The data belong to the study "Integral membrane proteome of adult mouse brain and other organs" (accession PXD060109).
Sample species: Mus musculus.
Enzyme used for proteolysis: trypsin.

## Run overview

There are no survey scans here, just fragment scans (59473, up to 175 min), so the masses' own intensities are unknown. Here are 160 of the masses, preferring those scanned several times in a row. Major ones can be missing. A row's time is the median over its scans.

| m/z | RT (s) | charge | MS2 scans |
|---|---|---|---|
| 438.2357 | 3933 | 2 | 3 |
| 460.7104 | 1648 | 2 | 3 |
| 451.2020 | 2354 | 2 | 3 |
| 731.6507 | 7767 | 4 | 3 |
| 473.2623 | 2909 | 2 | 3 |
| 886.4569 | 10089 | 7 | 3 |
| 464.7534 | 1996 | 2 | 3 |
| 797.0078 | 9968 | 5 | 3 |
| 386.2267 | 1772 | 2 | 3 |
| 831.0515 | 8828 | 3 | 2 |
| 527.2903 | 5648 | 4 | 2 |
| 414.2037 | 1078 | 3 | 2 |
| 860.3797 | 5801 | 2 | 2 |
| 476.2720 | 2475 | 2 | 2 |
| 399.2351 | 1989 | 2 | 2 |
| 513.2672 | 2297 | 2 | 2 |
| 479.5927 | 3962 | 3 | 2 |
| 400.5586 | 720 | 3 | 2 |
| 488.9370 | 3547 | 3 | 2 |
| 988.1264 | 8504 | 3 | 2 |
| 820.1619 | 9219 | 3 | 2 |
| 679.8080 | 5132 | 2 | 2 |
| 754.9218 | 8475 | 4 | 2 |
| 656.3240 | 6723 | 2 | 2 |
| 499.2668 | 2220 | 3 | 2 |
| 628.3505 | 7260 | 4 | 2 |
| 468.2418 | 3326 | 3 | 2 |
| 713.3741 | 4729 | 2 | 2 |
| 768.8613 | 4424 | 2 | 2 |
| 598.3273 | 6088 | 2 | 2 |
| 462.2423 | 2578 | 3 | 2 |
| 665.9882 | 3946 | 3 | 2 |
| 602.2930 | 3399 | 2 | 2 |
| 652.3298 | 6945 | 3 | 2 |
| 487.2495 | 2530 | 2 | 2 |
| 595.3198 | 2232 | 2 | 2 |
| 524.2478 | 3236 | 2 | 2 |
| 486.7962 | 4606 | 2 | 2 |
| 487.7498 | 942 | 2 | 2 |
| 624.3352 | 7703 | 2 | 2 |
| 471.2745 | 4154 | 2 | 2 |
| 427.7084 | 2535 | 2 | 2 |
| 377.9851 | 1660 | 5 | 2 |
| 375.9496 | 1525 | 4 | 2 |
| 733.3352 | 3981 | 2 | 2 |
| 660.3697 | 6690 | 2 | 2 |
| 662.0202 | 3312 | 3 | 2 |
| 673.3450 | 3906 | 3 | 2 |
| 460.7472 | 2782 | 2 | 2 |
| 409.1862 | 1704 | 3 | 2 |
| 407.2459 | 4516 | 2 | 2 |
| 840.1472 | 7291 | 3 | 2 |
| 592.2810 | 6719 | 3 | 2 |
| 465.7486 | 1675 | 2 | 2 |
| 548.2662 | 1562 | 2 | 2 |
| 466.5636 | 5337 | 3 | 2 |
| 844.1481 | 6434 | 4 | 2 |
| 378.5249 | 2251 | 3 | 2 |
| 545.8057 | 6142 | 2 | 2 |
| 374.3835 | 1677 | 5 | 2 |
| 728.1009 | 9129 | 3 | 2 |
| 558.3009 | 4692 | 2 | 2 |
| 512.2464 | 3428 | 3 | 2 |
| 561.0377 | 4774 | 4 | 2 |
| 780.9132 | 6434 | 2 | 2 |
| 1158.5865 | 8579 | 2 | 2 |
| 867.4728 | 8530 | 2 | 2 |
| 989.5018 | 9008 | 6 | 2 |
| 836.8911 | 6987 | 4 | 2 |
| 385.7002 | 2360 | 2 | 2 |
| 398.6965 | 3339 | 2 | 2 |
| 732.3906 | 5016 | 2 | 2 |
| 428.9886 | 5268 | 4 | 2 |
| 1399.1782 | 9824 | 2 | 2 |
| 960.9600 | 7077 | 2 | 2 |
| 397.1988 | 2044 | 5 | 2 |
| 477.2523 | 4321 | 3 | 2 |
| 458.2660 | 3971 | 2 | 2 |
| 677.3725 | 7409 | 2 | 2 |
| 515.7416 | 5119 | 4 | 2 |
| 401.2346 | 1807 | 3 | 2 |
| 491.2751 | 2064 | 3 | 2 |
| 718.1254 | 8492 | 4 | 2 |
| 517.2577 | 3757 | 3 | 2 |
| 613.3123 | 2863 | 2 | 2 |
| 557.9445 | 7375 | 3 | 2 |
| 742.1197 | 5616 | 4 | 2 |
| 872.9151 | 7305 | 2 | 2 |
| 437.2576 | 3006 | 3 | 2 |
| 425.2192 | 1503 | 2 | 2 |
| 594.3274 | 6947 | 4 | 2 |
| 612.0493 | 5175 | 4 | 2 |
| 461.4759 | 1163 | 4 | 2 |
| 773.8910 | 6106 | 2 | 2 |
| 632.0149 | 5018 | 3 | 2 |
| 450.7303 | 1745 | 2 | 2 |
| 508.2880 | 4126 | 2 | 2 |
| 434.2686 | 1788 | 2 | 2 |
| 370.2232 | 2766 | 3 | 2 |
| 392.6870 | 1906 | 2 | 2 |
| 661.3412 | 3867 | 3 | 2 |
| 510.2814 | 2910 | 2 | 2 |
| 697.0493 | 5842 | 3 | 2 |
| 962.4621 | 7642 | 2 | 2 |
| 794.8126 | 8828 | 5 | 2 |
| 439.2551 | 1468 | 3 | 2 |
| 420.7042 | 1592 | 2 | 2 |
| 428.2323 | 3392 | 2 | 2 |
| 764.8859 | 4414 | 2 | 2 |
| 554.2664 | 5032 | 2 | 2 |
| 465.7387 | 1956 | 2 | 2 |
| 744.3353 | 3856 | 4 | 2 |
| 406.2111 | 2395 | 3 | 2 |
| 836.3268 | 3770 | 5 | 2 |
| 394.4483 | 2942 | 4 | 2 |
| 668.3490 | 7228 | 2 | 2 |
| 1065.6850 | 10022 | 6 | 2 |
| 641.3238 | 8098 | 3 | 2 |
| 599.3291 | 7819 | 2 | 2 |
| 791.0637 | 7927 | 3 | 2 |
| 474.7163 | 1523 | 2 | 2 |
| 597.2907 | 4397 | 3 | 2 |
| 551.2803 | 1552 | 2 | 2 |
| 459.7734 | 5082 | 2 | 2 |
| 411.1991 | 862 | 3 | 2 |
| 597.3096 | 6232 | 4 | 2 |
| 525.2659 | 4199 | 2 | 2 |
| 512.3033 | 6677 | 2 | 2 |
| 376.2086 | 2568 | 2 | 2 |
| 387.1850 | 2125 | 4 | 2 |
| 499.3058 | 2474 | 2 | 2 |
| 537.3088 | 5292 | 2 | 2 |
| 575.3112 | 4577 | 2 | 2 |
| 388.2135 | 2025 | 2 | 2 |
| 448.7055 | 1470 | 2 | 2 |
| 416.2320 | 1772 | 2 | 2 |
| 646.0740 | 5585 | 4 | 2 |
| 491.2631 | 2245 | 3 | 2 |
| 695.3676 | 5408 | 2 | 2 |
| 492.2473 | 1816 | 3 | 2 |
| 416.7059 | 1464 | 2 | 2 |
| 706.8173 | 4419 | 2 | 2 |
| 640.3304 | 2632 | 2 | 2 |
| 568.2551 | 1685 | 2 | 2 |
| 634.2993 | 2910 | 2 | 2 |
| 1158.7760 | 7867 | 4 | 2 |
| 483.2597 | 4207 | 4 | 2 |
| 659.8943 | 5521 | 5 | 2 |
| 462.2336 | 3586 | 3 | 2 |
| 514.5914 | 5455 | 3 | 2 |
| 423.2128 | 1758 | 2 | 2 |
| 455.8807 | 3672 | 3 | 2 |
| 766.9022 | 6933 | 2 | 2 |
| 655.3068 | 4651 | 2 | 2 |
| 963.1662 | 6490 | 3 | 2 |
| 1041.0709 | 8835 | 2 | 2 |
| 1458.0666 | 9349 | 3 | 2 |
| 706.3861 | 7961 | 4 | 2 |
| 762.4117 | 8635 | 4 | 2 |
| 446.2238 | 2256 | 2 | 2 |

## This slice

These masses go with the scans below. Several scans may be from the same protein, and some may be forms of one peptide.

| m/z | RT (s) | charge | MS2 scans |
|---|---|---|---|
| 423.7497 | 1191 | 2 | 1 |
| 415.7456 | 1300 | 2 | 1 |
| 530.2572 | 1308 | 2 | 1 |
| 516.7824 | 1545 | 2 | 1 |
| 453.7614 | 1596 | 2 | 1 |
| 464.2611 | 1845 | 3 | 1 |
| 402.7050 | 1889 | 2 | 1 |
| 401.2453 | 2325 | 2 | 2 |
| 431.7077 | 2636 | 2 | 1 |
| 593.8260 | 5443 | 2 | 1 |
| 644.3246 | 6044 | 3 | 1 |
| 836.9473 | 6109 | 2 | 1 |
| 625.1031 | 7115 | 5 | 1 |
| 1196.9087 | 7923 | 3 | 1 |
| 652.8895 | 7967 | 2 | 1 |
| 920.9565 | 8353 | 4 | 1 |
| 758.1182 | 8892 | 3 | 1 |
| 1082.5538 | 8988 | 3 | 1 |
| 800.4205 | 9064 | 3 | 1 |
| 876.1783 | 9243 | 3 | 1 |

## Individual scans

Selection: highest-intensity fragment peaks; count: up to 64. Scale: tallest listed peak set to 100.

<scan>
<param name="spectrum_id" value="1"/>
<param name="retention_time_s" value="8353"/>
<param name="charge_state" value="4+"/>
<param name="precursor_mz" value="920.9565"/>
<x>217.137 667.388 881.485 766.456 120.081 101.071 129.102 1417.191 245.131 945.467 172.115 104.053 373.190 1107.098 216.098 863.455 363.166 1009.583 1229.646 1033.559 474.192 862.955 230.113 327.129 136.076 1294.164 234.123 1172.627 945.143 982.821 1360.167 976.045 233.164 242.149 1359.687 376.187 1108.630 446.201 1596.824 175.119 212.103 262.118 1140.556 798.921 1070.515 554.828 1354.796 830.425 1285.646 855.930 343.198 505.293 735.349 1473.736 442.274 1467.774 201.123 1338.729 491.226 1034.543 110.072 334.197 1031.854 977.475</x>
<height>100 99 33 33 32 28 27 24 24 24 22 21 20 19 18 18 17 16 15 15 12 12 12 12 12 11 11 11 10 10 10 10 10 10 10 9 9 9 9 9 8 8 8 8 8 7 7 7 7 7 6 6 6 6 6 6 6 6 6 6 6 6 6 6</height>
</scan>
Call: MIQTNFIDMENMFDLLKEETEVKDVPGAGPLR 0.99
From: ATP-binding cassette sub-family B member 6 (Abcb6, Q9DC29)
Peak assignments: Q immonium 101.071, M immonium 104.053, F immonium 120.081, y1+ 175.119, internal QT-H2O 212.103, internal TN 216.098, a2+ 217.137, internal QT 230.113, internal NF-CO 234.123, internal IQ 242.149, b2+ 245.131, internal NF 262.118, y7++ 334.197, internal IQT 343.198, internal TNF 363.166, b3+ 373.190, internal FID 376.187, y4+ 442.274, internal QTNF 491.226, y10++ 505.293, y11++ 554.828, y7+ 667.388, b6+ 735.349, y8+ 766.456, y15++ 798.921, b7-H2O+ 830.425, y16++ 862.955, y16++ iso1 863.455, y9+ 881.485, y25+++ 945.143, y18++ 976.045, y26+++ 982.821, y10+ 1009.583, y27+++ 1031.854, y19++ 1033.559, y20++ 1107.098, y11+ 1108.630, y21++ 1172.627, y22++ 1229.646, y23-NH3++ 1285.646, y23++ 1294.164, y13+ 1338.729, y24++ 1359.687, y25++ 1417.191, y14+ 1467.774, y26++ 1473.736, y15+ 1596.824

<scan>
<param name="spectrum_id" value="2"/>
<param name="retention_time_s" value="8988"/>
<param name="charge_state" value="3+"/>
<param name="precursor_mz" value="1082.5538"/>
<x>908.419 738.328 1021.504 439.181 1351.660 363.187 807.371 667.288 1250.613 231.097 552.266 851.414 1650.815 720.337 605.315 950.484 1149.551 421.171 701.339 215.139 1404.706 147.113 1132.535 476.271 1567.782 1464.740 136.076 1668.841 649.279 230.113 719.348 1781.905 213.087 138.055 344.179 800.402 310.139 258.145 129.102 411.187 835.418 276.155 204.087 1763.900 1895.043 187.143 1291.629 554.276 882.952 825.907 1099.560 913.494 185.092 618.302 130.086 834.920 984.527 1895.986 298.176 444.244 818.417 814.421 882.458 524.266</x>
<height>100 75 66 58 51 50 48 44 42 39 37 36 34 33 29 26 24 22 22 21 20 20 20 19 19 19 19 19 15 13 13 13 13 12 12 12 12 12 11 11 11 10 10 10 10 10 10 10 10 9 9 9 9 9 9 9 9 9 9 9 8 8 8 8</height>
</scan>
Call: [Gln->pyro-Glu]-QPTELDALVFGHLYTILTTQLTSDELSEK 0.99
From: Metaxin-2 (Mtx2, O88441)
Peak assignments: y1-H2O+ 129.102, y1-NH3+ 130.086, Y immonium 136.076, y1+ 147.113, internal TI-CO 187.143, internal TE-H2O 213.087, internal TI 215.139, internal TQ 230.113, internal TE 231.097, y2-H2O+ 258.145, y2+ 276.155, b3+ 310.139, internal TEL 344.179, y3+ 363.187, a4+ 411.187, b4-H2O+ 421.171, b4+ 439.181, internal LTTQ 444.244, y4+ 476.271, b5+ 552.266, y5+ 605.315, b6-H2O+ 649.279, b6+ 667.288, y6+ 720.337, b7+ 738.328, y7+ 807.371, b15-H2O++ 825.907, b15++ 834.920, b15++ iso1 835.418, b8+ 851.414, b16-H2O++ 882.458, b16-NH3++ 882.952, y8+ 908.419, b9+ 950.484, y9+ 1021.504, y10-NH3+ 1132.535, y10+ 1149.551, y11+ 1250.613, b12+ 1291.629, y12+ 1351.660, b13+ 1404.706, y13+ 1464.740, b14+ 1567.782, b15-H2O+ 1650.815, b16-H2O+ 1763.900, b16+ 1781.905

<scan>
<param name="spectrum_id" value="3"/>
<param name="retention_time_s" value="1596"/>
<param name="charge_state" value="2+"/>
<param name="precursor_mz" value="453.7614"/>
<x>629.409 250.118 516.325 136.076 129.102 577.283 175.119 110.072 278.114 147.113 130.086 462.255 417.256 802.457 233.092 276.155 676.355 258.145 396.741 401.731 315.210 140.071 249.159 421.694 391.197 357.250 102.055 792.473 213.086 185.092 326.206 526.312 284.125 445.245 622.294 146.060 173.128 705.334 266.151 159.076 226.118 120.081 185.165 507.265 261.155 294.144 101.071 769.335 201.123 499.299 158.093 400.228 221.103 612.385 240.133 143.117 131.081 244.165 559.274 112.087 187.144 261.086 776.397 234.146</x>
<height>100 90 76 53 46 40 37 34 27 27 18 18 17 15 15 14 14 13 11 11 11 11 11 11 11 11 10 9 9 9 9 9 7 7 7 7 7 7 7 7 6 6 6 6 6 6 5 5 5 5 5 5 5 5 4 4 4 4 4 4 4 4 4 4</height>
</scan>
Call: NYIVNKR 0.99
From: Acyl-coenzyme A diphosphatase NUDT19 (Nudt19, P11930)
Peak assignments: R-NH3 immonium 112.087, Y immonium 136.076, y1-NH3+ 158.093, y1+ 175.119, a2+ 250.118, b2-NH3+ 261.086, b2+ 278.114, y5++ 315.210, b3+ 391.197, y6++ 396.741, y3-NH3+ 400.228, y3+ 417.256, precursor-NH3++ 445.245, y4-NH3+ 499.299, y4+ 516.325, y5-NH3+ 612.385, y5+ 629.409, y6+ 792.473

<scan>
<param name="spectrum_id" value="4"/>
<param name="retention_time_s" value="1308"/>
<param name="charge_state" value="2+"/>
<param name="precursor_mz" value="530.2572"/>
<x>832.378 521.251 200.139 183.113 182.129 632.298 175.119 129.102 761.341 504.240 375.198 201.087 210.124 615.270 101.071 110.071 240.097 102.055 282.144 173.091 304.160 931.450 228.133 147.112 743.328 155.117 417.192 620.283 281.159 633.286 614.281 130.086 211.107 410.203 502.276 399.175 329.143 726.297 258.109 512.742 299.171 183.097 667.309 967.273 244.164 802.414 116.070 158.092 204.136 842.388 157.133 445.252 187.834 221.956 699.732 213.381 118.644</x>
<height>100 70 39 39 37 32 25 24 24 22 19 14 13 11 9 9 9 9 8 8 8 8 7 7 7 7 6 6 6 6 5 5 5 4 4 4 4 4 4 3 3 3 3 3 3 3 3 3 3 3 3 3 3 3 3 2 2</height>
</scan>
Call: QVAQ[Deamidated]QEAER 0.98
From: Prohibitin 1 (Phb1, P67778)
Peak assignments: a1+ 101.071, E immonium 102.055, y1-NH3+ 158.092, internal AQ[Deamidated]-CO 173.091, y1+ 175.119, a2+ 200.139, internal AQ[Deamidated] 201.087, b2-H2O+ 210.124, b2-NH3+ 211.107, b2+ 228.133, internal Q[Deamidated]Q 258.109, b3-H2O+ 281.159, b3-NH3+ 282.144, b3+ 299.171, y2+ 304.160, internal AQ[Deamidated]Q 329.143, y3+ 375.198, b4-H2O+ 410.203, y4+ 504.240, precursor-H2O++ 521.251, y5-NH3+ 615.270, y5+ 632.298, b6-H2O+ 667.309, y6-H2O+ 743.328, y6+ 761.341, y7+ 832.378, y8+ 931.450

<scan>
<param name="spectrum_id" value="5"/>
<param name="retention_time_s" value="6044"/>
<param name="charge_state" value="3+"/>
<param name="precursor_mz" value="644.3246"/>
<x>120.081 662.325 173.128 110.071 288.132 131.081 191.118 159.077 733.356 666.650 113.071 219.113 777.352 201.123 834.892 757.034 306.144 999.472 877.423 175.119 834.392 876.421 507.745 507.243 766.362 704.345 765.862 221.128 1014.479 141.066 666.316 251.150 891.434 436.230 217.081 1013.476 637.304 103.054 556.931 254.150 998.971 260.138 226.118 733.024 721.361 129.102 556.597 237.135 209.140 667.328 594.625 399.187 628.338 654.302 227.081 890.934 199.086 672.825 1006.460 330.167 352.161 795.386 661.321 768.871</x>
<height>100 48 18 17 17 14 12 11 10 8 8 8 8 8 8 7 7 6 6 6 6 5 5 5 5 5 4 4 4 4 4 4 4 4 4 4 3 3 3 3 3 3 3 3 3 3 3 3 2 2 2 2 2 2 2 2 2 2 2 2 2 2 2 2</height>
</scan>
Call: AATVMLAAGWTHSSPAGFR 0.60
From: Acyl-coenzyme A diphosphatase NUDT19 (Nudt19, P11930), if the peptide is right
Peak assignments: H immonium 110.071, F immonium 120.081, y1+ 175.119, b3-H2O+ 226.118, y12++ 637.304, y13++ 672.825, y7-NH3+ 704.345, y7+ 721.361
Another precursor seems to contribute: GTFASLSELHC[Carbamidomethyl]DKLHVDPENFR/4 at m/z 643.81, with b2+ 159.077, b3+ 306.144, y3+ 436.230, y5+ 662.325, y6+ 777.352, y7+ 876.421, y8+ 1013.476

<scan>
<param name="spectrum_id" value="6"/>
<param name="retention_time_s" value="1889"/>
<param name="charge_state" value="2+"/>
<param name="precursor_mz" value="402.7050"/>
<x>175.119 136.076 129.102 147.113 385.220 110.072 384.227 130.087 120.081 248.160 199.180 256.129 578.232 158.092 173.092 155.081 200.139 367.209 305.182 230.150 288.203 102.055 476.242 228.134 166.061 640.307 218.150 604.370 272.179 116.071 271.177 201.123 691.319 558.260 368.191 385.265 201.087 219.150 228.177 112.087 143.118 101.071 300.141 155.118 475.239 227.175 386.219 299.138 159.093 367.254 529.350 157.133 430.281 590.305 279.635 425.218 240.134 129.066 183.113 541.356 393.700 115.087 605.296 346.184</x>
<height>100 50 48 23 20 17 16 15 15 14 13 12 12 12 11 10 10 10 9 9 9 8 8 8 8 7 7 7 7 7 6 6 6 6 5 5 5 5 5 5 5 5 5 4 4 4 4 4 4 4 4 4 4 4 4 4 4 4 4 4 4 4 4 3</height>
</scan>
Call: QAGEMIR 0.60
From: Inositol monophosphatase 1 (Impa1, O55023), if the peptide is right
Peak assignments: a1+ 101.071, E immonium 102.055, R-NH3 immonium 112.087, y1-NH3+ 158.092, y1+ 175.119, y2-NH3+ 271.177, y2+ 288.203, precursor-H2O++ 393.700, y5+ 605.296

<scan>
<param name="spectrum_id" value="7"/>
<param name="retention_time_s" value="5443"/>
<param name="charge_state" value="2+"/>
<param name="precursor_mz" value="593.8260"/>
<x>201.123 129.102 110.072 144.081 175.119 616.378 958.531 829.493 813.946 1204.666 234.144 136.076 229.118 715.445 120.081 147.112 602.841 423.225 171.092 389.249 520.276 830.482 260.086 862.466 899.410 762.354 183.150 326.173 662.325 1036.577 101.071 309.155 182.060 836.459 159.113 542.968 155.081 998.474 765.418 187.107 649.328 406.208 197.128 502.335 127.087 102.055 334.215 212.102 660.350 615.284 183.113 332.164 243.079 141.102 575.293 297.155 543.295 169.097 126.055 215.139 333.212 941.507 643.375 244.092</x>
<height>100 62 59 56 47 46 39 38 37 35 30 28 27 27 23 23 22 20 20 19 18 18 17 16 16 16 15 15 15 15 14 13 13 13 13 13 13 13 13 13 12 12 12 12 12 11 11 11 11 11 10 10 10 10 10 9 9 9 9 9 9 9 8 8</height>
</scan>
Call: DLQ[Deamidated]NVNITLR 0.75 / DLQN[Deamidated]VNITLR 0.25
From: Prohibitin 1 (Phb1, P67778)
Peak assignments under the best match: y1+ 175.119, a2+ 201.123, b2+ 229.118, y3+ 389.249, y4+ 502.335, y5+ 616.378, y6+ 715.445, y7+ 829.493, y8-NH3+ 941.507, y8+ 958.531

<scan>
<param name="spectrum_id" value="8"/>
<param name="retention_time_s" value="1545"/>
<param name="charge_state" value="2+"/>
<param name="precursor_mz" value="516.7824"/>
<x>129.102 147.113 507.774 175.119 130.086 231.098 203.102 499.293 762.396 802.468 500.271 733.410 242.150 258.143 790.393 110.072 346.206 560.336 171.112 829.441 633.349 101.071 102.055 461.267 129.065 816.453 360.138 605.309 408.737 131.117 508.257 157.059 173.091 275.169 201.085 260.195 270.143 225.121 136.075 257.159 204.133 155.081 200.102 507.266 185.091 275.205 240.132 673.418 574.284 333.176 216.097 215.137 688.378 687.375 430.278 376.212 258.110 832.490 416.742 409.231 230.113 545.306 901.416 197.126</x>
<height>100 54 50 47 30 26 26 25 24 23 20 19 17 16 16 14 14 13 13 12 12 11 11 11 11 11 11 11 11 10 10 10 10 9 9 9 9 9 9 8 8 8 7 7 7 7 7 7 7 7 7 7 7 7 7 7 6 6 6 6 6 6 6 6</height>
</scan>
Call: TEEIVKEGK 0.99
From: Acyl-coenzyme A diphosphatase NUDT19 (Nudt19, P11930)
Peak assignments: E immonium 102.055, y1-H2O+ 129.102, y1-NH3+ 130.086, y1+ 147.113, a2+ 203.102, y2+ 204.133, b2+ 231.098, y3+ 333.176, b3+ 360.138, y4+ 461.267, precursor-H2O++ 507.774, y5+ 560.336, y6+ 673.418, y7+ 802.468, b7+ 829.441

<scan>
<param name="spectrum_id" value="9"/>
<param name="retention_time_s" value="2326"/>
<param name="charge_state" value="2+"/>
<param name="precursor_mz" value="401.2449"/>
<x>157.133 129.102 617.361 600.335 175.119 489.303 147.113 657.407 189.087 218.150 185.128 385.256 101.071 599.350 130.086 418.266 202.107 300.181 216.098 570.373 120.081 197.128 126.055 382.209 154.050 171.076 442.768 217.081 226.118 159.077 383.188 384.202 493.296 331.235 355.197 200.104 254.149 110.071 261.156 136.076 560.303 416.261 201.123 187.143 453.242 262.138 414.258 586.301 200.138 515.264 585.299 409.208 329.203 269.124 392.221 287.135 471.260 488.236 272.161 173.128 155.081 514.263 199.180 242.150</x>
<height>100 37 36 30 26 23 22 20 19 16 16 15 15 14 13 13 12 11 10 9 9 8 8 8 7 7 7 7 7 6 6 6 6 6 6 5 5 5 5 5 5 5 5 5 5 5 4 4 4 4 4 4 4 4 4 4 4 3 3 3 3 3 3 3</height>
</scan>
Call: AIQASLAK 0.99
From: ATP-binding cassette sub-family B member 6 (Abcb6, Q9DC29)
Peak assignments: Q immonium 101.071, y1-H2O+ 129.102, y1-NH3+ 130.086, y1+ 147.113, a2+ 157.133, internal AS 159.077, b2+ 185.128, internal QA 200.104, y2-H2O+ 200.138, y2-NH3+ 201.123, y2+ 218.150, internal IQ 242.150, internal ASL-H2O 254.149, internal QAS-H2O 269.124, internal ASL 272.161, internal QAS 287.135, y6-H2O++ 300.181, y3+ 331.235, y4+ 418.266, b5-H2O+ 453.242, b5+ 471.260, y5+ 489.303, y6-H2O+ 599.350, y6-NH3+ 600.335, y6+ 617.361

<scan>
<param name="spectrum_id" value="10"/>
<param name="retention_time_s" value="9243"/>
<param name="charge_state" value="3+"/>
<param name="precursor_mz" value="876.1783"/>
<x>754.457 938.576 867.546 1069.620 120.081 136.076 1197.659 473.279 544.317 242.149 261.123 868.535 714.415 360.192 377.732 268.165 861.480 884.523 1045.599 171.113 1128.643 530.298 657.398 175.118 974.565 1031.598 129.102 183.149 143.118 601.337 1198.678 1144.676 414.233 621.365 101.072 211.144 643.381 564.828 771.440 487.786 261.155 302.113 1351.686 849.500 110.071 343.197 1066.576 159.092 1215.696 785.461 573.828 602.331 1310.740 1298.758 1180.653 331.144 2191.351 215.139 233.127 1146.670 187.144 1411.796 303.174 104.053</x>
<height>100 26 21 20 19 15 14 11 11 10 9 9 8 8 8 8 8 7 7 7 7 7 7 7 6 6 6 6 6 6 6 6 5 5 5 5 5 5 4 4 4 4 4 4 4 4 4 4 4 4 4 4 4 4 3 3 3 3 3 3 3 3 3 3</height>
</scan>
Call: VAPYVLQLFLATLQMALPLAGLAGR 0.99
From: ATP-binding cassette sub-family B member 6 (Abcb6, Q9DC29)
Peak assignments: Q immonium 101.072, M immonium 104.053, F immonium 120.081, Y immonium 136.076, a2+ 143.118, b2+ 171.113, y1+ 175.118, internal LP-CO 183.149, internal TL-CO 187.144, internal LP 211.144, internal TL 215.139, internal PY-CO 233.127, internal LQ 242.149, internal PY 261.123, b3+ 268.165, y3+ 303.174, internal QMA 331.144, internal TLQ 343.197, internal PYV 360.192, y8++ 377.732, internal ATLQ 414.233, y5+ 473.279, b5+ 530.298, y6+ 544.317, internal PYVLQ 601.337, b6+ 643.381, y7+ 657.398, internal PYVLQL 714.415, y8+ 754.457, b7+ 771.440, y9+ 867.546, b8+ 884.523, y10+ 938.576, b9+ 1031.598, y11+ 1069.620, b10+ 1144.676, y12-NH3+ 1180.653, y12+ 1197.659, b11-NH3+ 1198.678, b11+ 1215.696, b12-H2O+ 1298.758, y13+ 1310.740, y14+ 1411.796

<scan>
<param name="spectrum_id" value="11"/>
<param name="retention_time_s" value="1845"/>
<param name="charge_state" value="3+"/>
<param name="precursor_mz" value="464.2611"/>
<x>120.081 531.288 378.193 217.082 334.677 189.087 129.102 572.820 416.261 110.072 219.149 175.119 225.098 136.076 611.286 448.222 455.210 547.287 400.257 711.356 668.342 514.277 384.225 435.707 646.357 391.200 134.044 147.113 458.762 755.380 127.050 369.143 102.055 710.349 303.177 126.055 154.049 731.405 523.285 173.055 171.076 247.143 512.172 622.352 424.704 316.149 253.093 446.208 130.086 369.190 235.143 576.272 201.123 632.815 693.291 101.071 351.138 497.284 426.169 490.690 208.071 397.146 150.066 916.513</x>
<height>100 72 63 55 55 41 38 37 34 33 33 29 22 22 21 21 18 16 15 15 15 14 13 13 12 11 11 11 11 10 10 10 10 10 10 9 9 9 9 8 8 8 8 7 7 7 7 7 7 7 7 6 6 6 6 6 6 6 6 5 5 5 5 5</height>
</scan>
Call: FVVEK[Carbamidomethyl]AEQQKK 0.70
From: Prohibitin 1 (Phb1, P67778), if the peptide is right
Peak assignments: Q immonium 101.071, E immonium 102.055, F immonium 120.081, y1-H2O+ 129.102, y1-NH3+ 130.086, y1+ 147.113, a2+ 219.149, b2+ 247.143, y7++ 458.762, y8-H2O++ 514.277, y8++ 523.285, y9++ 572.820, y10++ 622.352, b6+ 731.405, y7+ 916.513

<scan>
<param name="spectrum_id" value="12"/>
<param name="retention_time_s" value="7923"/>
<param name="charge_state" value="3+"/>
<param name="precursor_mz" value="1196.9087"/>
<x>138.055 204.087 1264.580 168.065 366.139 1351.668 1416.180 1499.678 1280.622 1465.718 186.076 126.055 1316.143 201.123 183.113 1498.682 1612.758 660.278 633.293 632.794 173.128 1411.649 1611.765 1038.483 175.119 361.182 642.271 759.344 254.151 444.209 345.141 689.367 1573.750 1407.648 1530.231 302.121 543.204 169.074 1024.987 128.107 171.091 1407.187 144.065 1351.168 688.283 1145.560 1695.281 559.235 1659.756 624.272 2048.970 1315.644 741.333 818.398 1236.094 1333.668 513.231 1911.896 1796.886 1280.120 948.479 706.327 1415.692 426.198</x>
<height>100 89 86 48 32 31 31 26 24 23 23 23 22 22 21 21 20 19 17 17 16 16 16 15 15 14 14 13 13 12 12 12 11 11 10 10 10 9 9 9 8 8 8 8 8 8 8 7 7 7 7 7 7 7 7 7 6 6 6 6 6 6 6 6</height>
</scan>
Call: VTAGDSEVEAAAQAAGIHDAILSFPEGYETQVGER 0.90
From: ATP-binding cassette sub-family B member 6 (Abcb6, Q9DC29)
Peak assignments: a2+ 173.128, y1+ 175.119, b2-H2O+ 183.113, b2+ 201.123, b3-H2O+ 254.151, internal TAGD 345.141, y3+ 361.182, b5-H2O+ 426.198, b5+ 444.209, b6-H2O+ 513.231, y11++ 632.794, y11++ iso1 633.293, b7-H2O+ 642.271, b7+ 660.278, y12++ 706.327, b8-H2O+ 741.333, b8+ 759.344, y7+ 818.398, y9+ 1038.483, y23-NH3++ 1236.094, y11+ 1264.580, y24++ 1280.120, y25++ 1315.644, y26++ 1351.168, y12+ 1411.649, y27++ 1415.692, y13+ 1498.682, y13+ iso1 1499.678, y14+ 1611.765, y14+ iso1 1612.758

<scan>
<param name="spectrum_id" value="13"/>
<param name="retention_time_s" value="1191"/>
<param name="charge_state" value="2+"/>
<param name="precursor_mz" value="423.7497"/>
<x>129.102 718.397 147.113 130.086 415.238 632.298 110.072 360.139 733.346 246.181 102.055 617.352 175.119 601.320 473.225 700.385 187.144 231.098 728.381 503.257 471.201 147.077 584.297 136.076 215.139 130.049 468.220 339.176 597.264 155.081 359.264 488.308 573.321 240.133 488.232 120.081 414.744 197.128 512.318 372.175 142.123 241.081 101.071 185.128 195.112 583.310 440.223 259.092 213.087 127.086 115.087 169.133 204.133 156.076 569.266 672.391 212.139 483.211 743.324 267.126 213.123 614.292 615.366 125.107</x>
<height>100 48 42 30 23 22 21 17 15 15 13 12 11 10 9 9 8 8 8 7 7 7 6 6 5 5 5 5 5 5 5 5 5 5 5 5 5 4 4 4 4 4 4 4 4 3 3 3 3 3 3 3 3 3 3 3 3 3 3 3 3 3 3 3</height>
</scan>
Call: KTEEIVK 0.99
From: Acyl-coenzyme A diphosphatase NUDT19 (Nudt19, P11930)
Peak assignments: E immonium 102.055, y1-H2O+ 129.102, y1-NH3+ 130.086, y1+ 147.113, b2-H2O+ 212.139, b2-NH3+ 213.123, y2+ 246.181, y3+ 359.264, internal TEE 360.139, internal EEI 372.175, precursor-H2O++ 414.744, precursor-NH3++ 415.238, internal TEEI 473.225, b4+ 488.232, y4+ 488.308, a5+ 573.321, b5-H2O+ 583.310, b5-NH3+ 584.297, b5+ 601.320, y5+ 617.352, a6+ 672.391, b6+ 700.385, y6+ 718.397

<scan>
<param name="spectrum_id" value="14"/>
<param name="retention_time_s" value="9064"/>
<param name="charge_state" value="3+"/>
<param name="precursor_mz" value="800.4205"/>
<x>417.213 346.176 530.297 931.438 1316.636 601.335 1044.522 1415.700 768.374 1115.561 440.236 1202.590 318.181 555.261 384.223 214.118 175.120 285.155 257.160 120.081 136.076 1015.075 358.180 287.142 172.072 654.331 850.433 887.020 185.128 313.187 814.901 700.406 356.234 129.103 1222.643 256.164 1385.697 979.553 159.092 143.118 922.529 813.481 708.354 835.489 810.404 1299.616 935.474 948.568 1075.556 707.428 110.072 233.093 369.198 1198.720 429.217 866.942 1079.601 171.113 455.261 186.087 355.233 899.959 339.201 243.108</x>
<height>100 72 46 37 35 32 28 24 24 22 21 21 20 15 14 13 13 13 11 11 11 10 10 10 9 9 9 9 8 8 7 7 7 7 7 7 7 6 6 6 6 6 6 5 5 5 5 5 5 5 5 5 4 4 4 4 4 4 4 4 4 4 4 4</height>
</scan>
Call: [Formyl]-FGLALAVAGGVVNSALYNVDAGHR 0.90
From: Prohibitin 1 (Phb1, P67778)
Peak assignments: H immonium 110.072, F immonium 120.081, Y immonium 136.076, internal GL-CO 143.118, internal GL 171.113, y1+ 175.120, internal LA 185.128, internal AGG 186.087, internal VN 214.118, b2+ 233.093, internal ALA 256.164, internal VAGG 285.155, internal VVN 313.187, a3+ 318.181, b3+ 346.176, internal GLAL 355.233, y3+ 369.198, b4+ 417.213, y4+ 440.236, b5+ 530.297, y5+ 555.261, b6+ 601.335, y6+ 654.331, b7+ 700.406, y13++ 708.354, y7+ 768.374, y17++ 850.433, y18++ 899.959, y8+ 931.438, y19++ 935.474, y9+ 1044.522, y10+ 1115.561, y11+ 1202.590, y12-NH3+ 1299.616, y12+ 1316.636, y13+ 1415.700

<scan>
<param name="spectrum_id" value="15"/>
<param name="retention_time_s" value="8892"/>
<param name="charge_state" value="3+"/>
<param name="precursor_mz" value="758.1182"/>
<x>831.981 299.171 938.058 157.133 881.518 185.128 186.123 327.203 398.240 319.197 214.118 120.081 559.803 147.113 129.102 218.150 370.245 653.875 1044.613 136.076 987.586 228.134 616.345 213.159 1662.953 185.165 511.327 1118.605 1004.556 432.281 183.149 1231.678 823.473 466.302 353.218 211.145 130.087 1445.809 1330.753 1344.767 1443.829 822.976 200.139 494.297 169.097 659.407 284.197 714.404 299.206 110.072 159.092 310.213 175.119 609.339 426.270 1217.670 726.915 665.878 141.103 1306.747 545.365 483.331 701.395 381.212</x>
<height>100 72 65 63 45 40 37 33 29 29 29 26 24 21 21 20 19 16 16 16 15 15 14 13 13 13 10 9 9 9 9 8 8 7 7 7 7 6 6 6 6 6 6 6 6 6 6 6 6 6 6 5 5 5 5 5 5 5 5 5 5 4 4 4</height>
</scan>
Call: ALNVLVPIFYRDIVNLLTAK 0.99
From: ATP-binding cassette sub-family B member 6 (Abcb6, Q9DC29)
Peak assignments: F immonium 120.081, y1-H2O+ 129.102, y1-NH3+ 130.087, Y immonium 136.076, y1+ 147.113, a2+ 157.133, internal PI-CO 183.149, b2+ 185.128, internal VL-CO 185.165, internal NV-CO 186.123, y2-H2O+ 200.139, internal PI 211.145, internal VL 213.159, internal NV 214.118, y2+ 218.150, internal LN 228.134, b3+ 299.171, internal LVP 310.213, y3+ 319.197, internal LNV 327.203, a4+ 370.245, b4-NH3+ 381.212, b4+ 398.240, internal NVLV 426.270, y4+ 432.281, a5+ 483.331, b5-NH3+ 494.297, b5+ 511.327, y5+ 545.365, y6+ 659.407, b12++ 701.395, y12++ 726.915, y14-H2O++ 822.976, y14-NH3++ 823.473, y14++ 831.981, y15++ 881.518, y16++ 938.058, y17++ 987.586, y18++ 1044.613, y14+ 1662.953

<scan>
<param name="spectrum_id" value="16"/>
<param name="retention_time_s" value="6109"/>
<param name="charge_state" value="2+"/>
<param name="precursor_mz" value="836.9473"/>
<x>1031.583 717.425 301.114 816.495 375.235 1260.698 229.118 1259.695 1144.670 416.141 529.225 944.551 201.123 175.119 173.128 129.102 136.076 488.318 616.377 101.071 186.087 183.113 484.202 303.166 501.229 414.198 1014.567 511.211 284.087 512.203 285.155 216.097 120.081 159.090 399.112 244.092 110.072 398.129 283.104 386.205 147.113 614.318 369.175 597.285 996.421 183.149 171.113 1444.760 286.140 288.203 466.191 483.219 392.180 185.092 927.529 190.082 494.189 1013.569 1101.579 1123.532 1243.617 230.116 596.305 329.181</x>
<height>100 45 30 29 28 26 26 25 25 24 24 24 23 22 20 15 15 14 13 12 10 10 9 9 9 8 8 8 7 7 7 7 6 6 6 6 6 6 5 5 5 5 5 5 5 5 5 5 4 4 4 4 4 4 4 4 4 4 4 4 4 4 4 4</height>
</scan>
Call: IDGQDISQVTQISLR 0.99
From: ATP-binding cassette sub-family B member 6 (Abcb6, Q9DC29)
Peak assignments: Q immonium 101.071, y1+ 175.119, internal GQ 186.087, a2+ 201.123, internal SQ 216.097, b2+ 229.118, internal TQ 230.116, internal QD 244.092, b3+ 286.140, y2+ 288.203, internal DGQ 301.114, internal ISQ 329.181, y3+ 375.235, a4+ 386.205, b4+ 414.198, internal DGQD 416.141, y4+ 488.318, a5+ 501.229, b5-H2O+ 511.211, b5-NH3+ 512.203, b5+ 529.225, y5+ 616.377, y6+ 717.425, y7+ 816.495, y8-NH3+ 927.529, y8+ 944.551, y9-H2O+ 1013.569, y9+ 1031.583, y10+ 1144.670, y11+ 1259.695, y11+ iso1 1260.698

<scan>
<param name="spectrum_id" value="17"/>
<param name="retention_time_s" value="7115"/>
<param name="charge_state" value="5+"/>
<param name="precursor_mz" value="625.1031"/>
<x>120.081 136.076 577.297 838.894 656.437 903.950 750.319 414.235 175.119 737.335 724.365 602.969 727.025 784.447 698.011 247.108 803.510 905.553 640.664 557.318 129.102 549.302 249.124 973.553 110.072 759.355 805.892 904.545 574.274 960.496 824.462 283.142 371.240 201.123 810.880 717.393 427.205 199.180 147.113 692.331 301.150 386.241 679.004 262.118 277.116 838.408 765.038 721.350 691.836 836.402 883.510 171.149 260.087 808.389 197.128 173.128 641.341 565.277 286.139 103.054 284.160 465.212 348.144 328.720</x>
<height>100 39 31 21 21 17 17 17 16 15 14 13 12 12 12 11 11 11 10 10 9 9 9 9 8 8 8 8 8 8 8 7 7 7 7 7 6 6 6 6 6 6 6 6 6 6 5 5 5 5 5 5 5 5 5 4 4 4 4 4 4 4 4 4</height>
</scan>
Call: no confident match

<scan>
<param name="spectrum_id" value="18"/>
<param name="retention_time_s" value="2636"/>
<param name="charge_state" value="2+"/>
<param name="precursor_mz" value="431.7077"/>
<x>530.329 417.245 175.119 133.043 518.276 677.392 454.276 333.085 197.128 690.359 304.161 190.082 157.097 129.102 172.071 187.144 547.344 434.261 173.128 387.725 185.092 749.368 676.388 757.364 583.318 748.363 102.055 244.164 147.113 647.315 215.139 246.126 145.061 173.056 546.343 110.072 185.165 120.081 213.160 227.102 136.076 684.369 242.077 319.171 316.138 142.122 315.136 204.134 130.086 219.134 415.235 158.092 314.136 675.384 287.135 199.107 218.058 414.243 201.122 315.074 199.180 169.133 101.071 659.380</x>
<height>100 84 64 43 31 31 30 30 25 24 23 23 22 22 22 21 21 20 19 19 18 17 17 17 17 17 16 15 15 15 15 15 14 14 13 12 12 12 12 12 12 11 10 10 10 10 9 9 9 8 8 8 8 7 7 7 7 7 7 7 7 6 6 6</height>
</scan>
Call: DGC[Carbamidomethyl]IIER 0.99
From: ATP-binding cassette sub-family B member 6 (Abcb6, Q9DC29)
Peak assignments: E immonium 102.055, C(cam) immonium 133.043, a2+ 145.061, y1-NH3+ 158.092, b2+ 173.056, y1+ 175.119, y2-NH3+ 287.135, y2+ 304.161, b3-H2O+ 315.074, b3+ 333.085, y3+ 417.245, y4+ 530.329, y5+ 690.359

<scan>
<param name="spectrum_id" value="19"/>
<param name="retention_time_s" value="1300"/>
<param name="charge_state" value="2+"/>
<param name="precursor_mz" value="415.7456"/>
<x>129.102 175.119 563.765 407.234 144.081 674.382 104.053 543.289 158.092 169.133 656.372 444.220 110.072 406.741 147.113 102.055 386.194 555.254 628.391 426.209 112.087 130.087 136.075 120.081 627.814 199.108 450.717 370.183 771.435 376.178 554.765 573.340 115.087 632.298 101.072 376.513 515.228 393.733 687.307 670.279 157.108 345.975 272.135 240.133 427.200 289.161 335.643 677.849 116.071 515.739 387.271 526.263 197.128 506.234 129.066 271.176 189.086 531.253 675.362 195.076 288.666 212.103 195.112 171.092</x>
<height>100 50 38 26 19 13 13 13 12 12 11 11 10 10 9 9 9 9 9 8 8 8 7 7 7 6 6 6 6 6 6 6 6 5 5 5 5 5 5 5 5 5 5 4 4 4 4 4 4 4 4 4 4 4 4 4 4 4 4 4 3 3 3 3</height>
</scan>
Call: RTGEVLR 0.98
From: ATP-binding cassette sub-family B member 6 (Abcb6, Q9DC29)
Peak assignments: E immonium 102.055, R-NH3 immonium 112.087, y1-H2O+ 157.108, y1-NH3+ 158.092, y1+ 175.119, y2-NH3+ 271.176, y3+ 387.271, precursor-H2O++ 406.741, precursor-NH3++ 407.234, b4-H2O+ 426.209, b4+ 444.220, b5-NH3+ 526.263, b5+ 543.289, y5+ 573.340, b6+ 656.372, y6+ 674.382

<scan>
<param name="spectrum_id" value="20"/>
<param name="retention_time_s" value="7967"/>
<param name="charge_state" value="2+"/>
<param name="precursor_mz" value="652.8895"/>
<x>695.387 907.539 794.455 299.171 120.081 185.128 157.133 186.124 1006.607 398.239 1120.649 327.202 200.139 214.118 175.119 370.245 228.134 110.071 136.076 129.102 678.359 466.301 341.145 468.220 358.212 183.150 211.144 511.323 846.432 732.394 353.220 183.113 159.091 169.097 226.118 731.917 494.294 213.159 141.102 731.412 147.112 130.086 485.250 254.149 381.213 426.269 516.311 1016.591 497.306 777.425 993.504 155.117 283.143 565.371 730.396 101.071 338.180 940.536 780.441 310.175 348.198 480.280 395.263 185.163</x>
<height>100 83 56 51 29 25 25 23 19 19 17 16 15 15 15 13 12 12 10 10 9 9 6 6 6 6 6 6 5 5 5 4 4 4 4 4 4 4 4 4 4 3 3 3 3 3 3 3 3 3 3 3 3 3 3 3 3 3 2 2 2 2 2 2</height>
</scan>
Compared with scan 15, this peptide measures about 967.57 Da lighter. Shared peaks include scan 15's b2+, b3+, b4+ and b5+. Moved by the same mass, divided by the ion's charge: that scan's y14+ to 695.387 (y5+ here), y14++ to 348.198 (y5++ here).
Call: ALNVLVPIFYR 0.99
From: ATP-binding cassette sub-family B member 6 (Abcb6, Q9DC29)
Peak assignments: F immonium 120.081, Y immonium 136.076, a2+ 157.133, y1+ 175.119, internal PI-CO 183.150, b2+ 185.128, internal VL-CO 185.163, internal NV-CO 186.124, internal LN-CO 200.139, internal PI 211.144, internal VL 213.159, internal NV 214.118, internal LN 228.134, b3+ 299.171, internal LNV 327.202, y2+ 338.180, y5++ 348.198, internal PIF 358.212, a4+ 370.245, b4-NH3+ 381.213, b4+ 398.239, internal NVLV 426.269, y3-NH3+ 468.220, y3+ 485.250, b5-NH3+ 494.294, b5+ 511.323, y5-NH3+ 678.359, y5+ 695.387, y6-NH3+ 777.425, y6+ 794.455, y7+ 907.539, y8+ 1006.607, y9+ 1120.649

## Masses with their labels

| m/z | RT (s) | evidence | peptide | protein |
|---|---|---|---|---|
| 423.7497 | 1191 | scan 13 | KTEEIVK | Nudt19 |
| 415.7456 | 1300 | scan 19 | RTGEVLR | Abcb6 |
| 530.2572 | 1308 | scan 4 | QVAQ[Deamidated]QEAER | Phb1 |
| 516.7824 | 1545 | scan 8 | TEEIVKEGK | Nudt19 |
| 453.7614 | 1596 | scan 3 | NYIVNKR | Nudt19 |
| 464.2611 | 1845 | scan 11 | FVVEK[Carbamidomethyl]AEQQKK (uncertain) | Phb1, if the peptide is right |
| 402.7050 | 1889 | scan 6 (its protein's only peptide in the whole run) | QAGEMIR (uncertain) | Impa1, if the peptide is right (rests on one peptide) |
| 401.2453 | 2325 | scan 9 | AIQASLAK | Abcb6 |
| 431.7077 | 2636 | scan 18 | DGC[Carbamidomethyl]IIER | Abcb6 |
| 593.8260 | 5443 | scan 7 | DLQ[Deamidated]NVNITLR (site uncertain) | Phb1 |
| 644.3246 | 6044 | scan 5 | AATVMLAAGWTHSSPAGFR (uncertain) | Nudt19, if the peptide is right |
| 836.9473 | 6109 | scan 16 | IDGQDISQVTQISLR | Abcb6 |
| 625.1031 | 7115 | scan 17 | unknown | - |
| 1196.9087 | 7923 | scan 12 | VTAGDSEVEAAAQAAGIHDAILSFPEGYETQVGER | Abcb6 |
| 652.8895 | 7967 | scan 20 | ALNVLVPIFYR | Abcb6 |
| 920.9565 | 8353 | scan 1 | MIQTNFIDMENMFDLLKEETEVKDVPGAGPLR | Abcb6 |
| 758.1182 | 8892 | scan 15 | ALNVLVPIFYRDIVNLLTAK | Abcb6 |
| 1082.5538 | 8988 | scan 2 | [Gln->pyro-Glu]-QPTELDALVFGHLYTILTTQLTSDELSEK | Mtx2 |
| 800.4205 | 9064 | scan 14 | [Formyl]-FGLALAVAGGVVNSALYNVDAGHR | Phb1 |
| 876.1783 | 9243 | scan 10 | VAPYVLQLFLATLQMALPLAGLAGR | Abcb6 |

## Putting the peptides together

- Scans 1, 9, 10, 12, 15, 16, 18, 19 and 20: 9 peptides of ATP-binding cassette sub-family B member 6 (Abcb6, Q9DC29). These scans cover residues 70-94, 277-296, 365-371, 553-584, 649-663, 689-723, 764-771 and 799-805 of its 842 residues.
- Scans 3, 8 and 13: 3 peptides of Acyl-coenzyme A diphosphatase NUDT19 (Nudt19, P11930). These scans cover residues 307-316 and 346-352 of its 357 residues. Scan 5 may belong here too.
- Scans 4, 7 and 14: 3 peptides of Prohibitin 1 (Phb1, P67778). These scans cover residues 12-35, 84-93 and 187-195 of its 272 residues. Scan 11 may belong here too.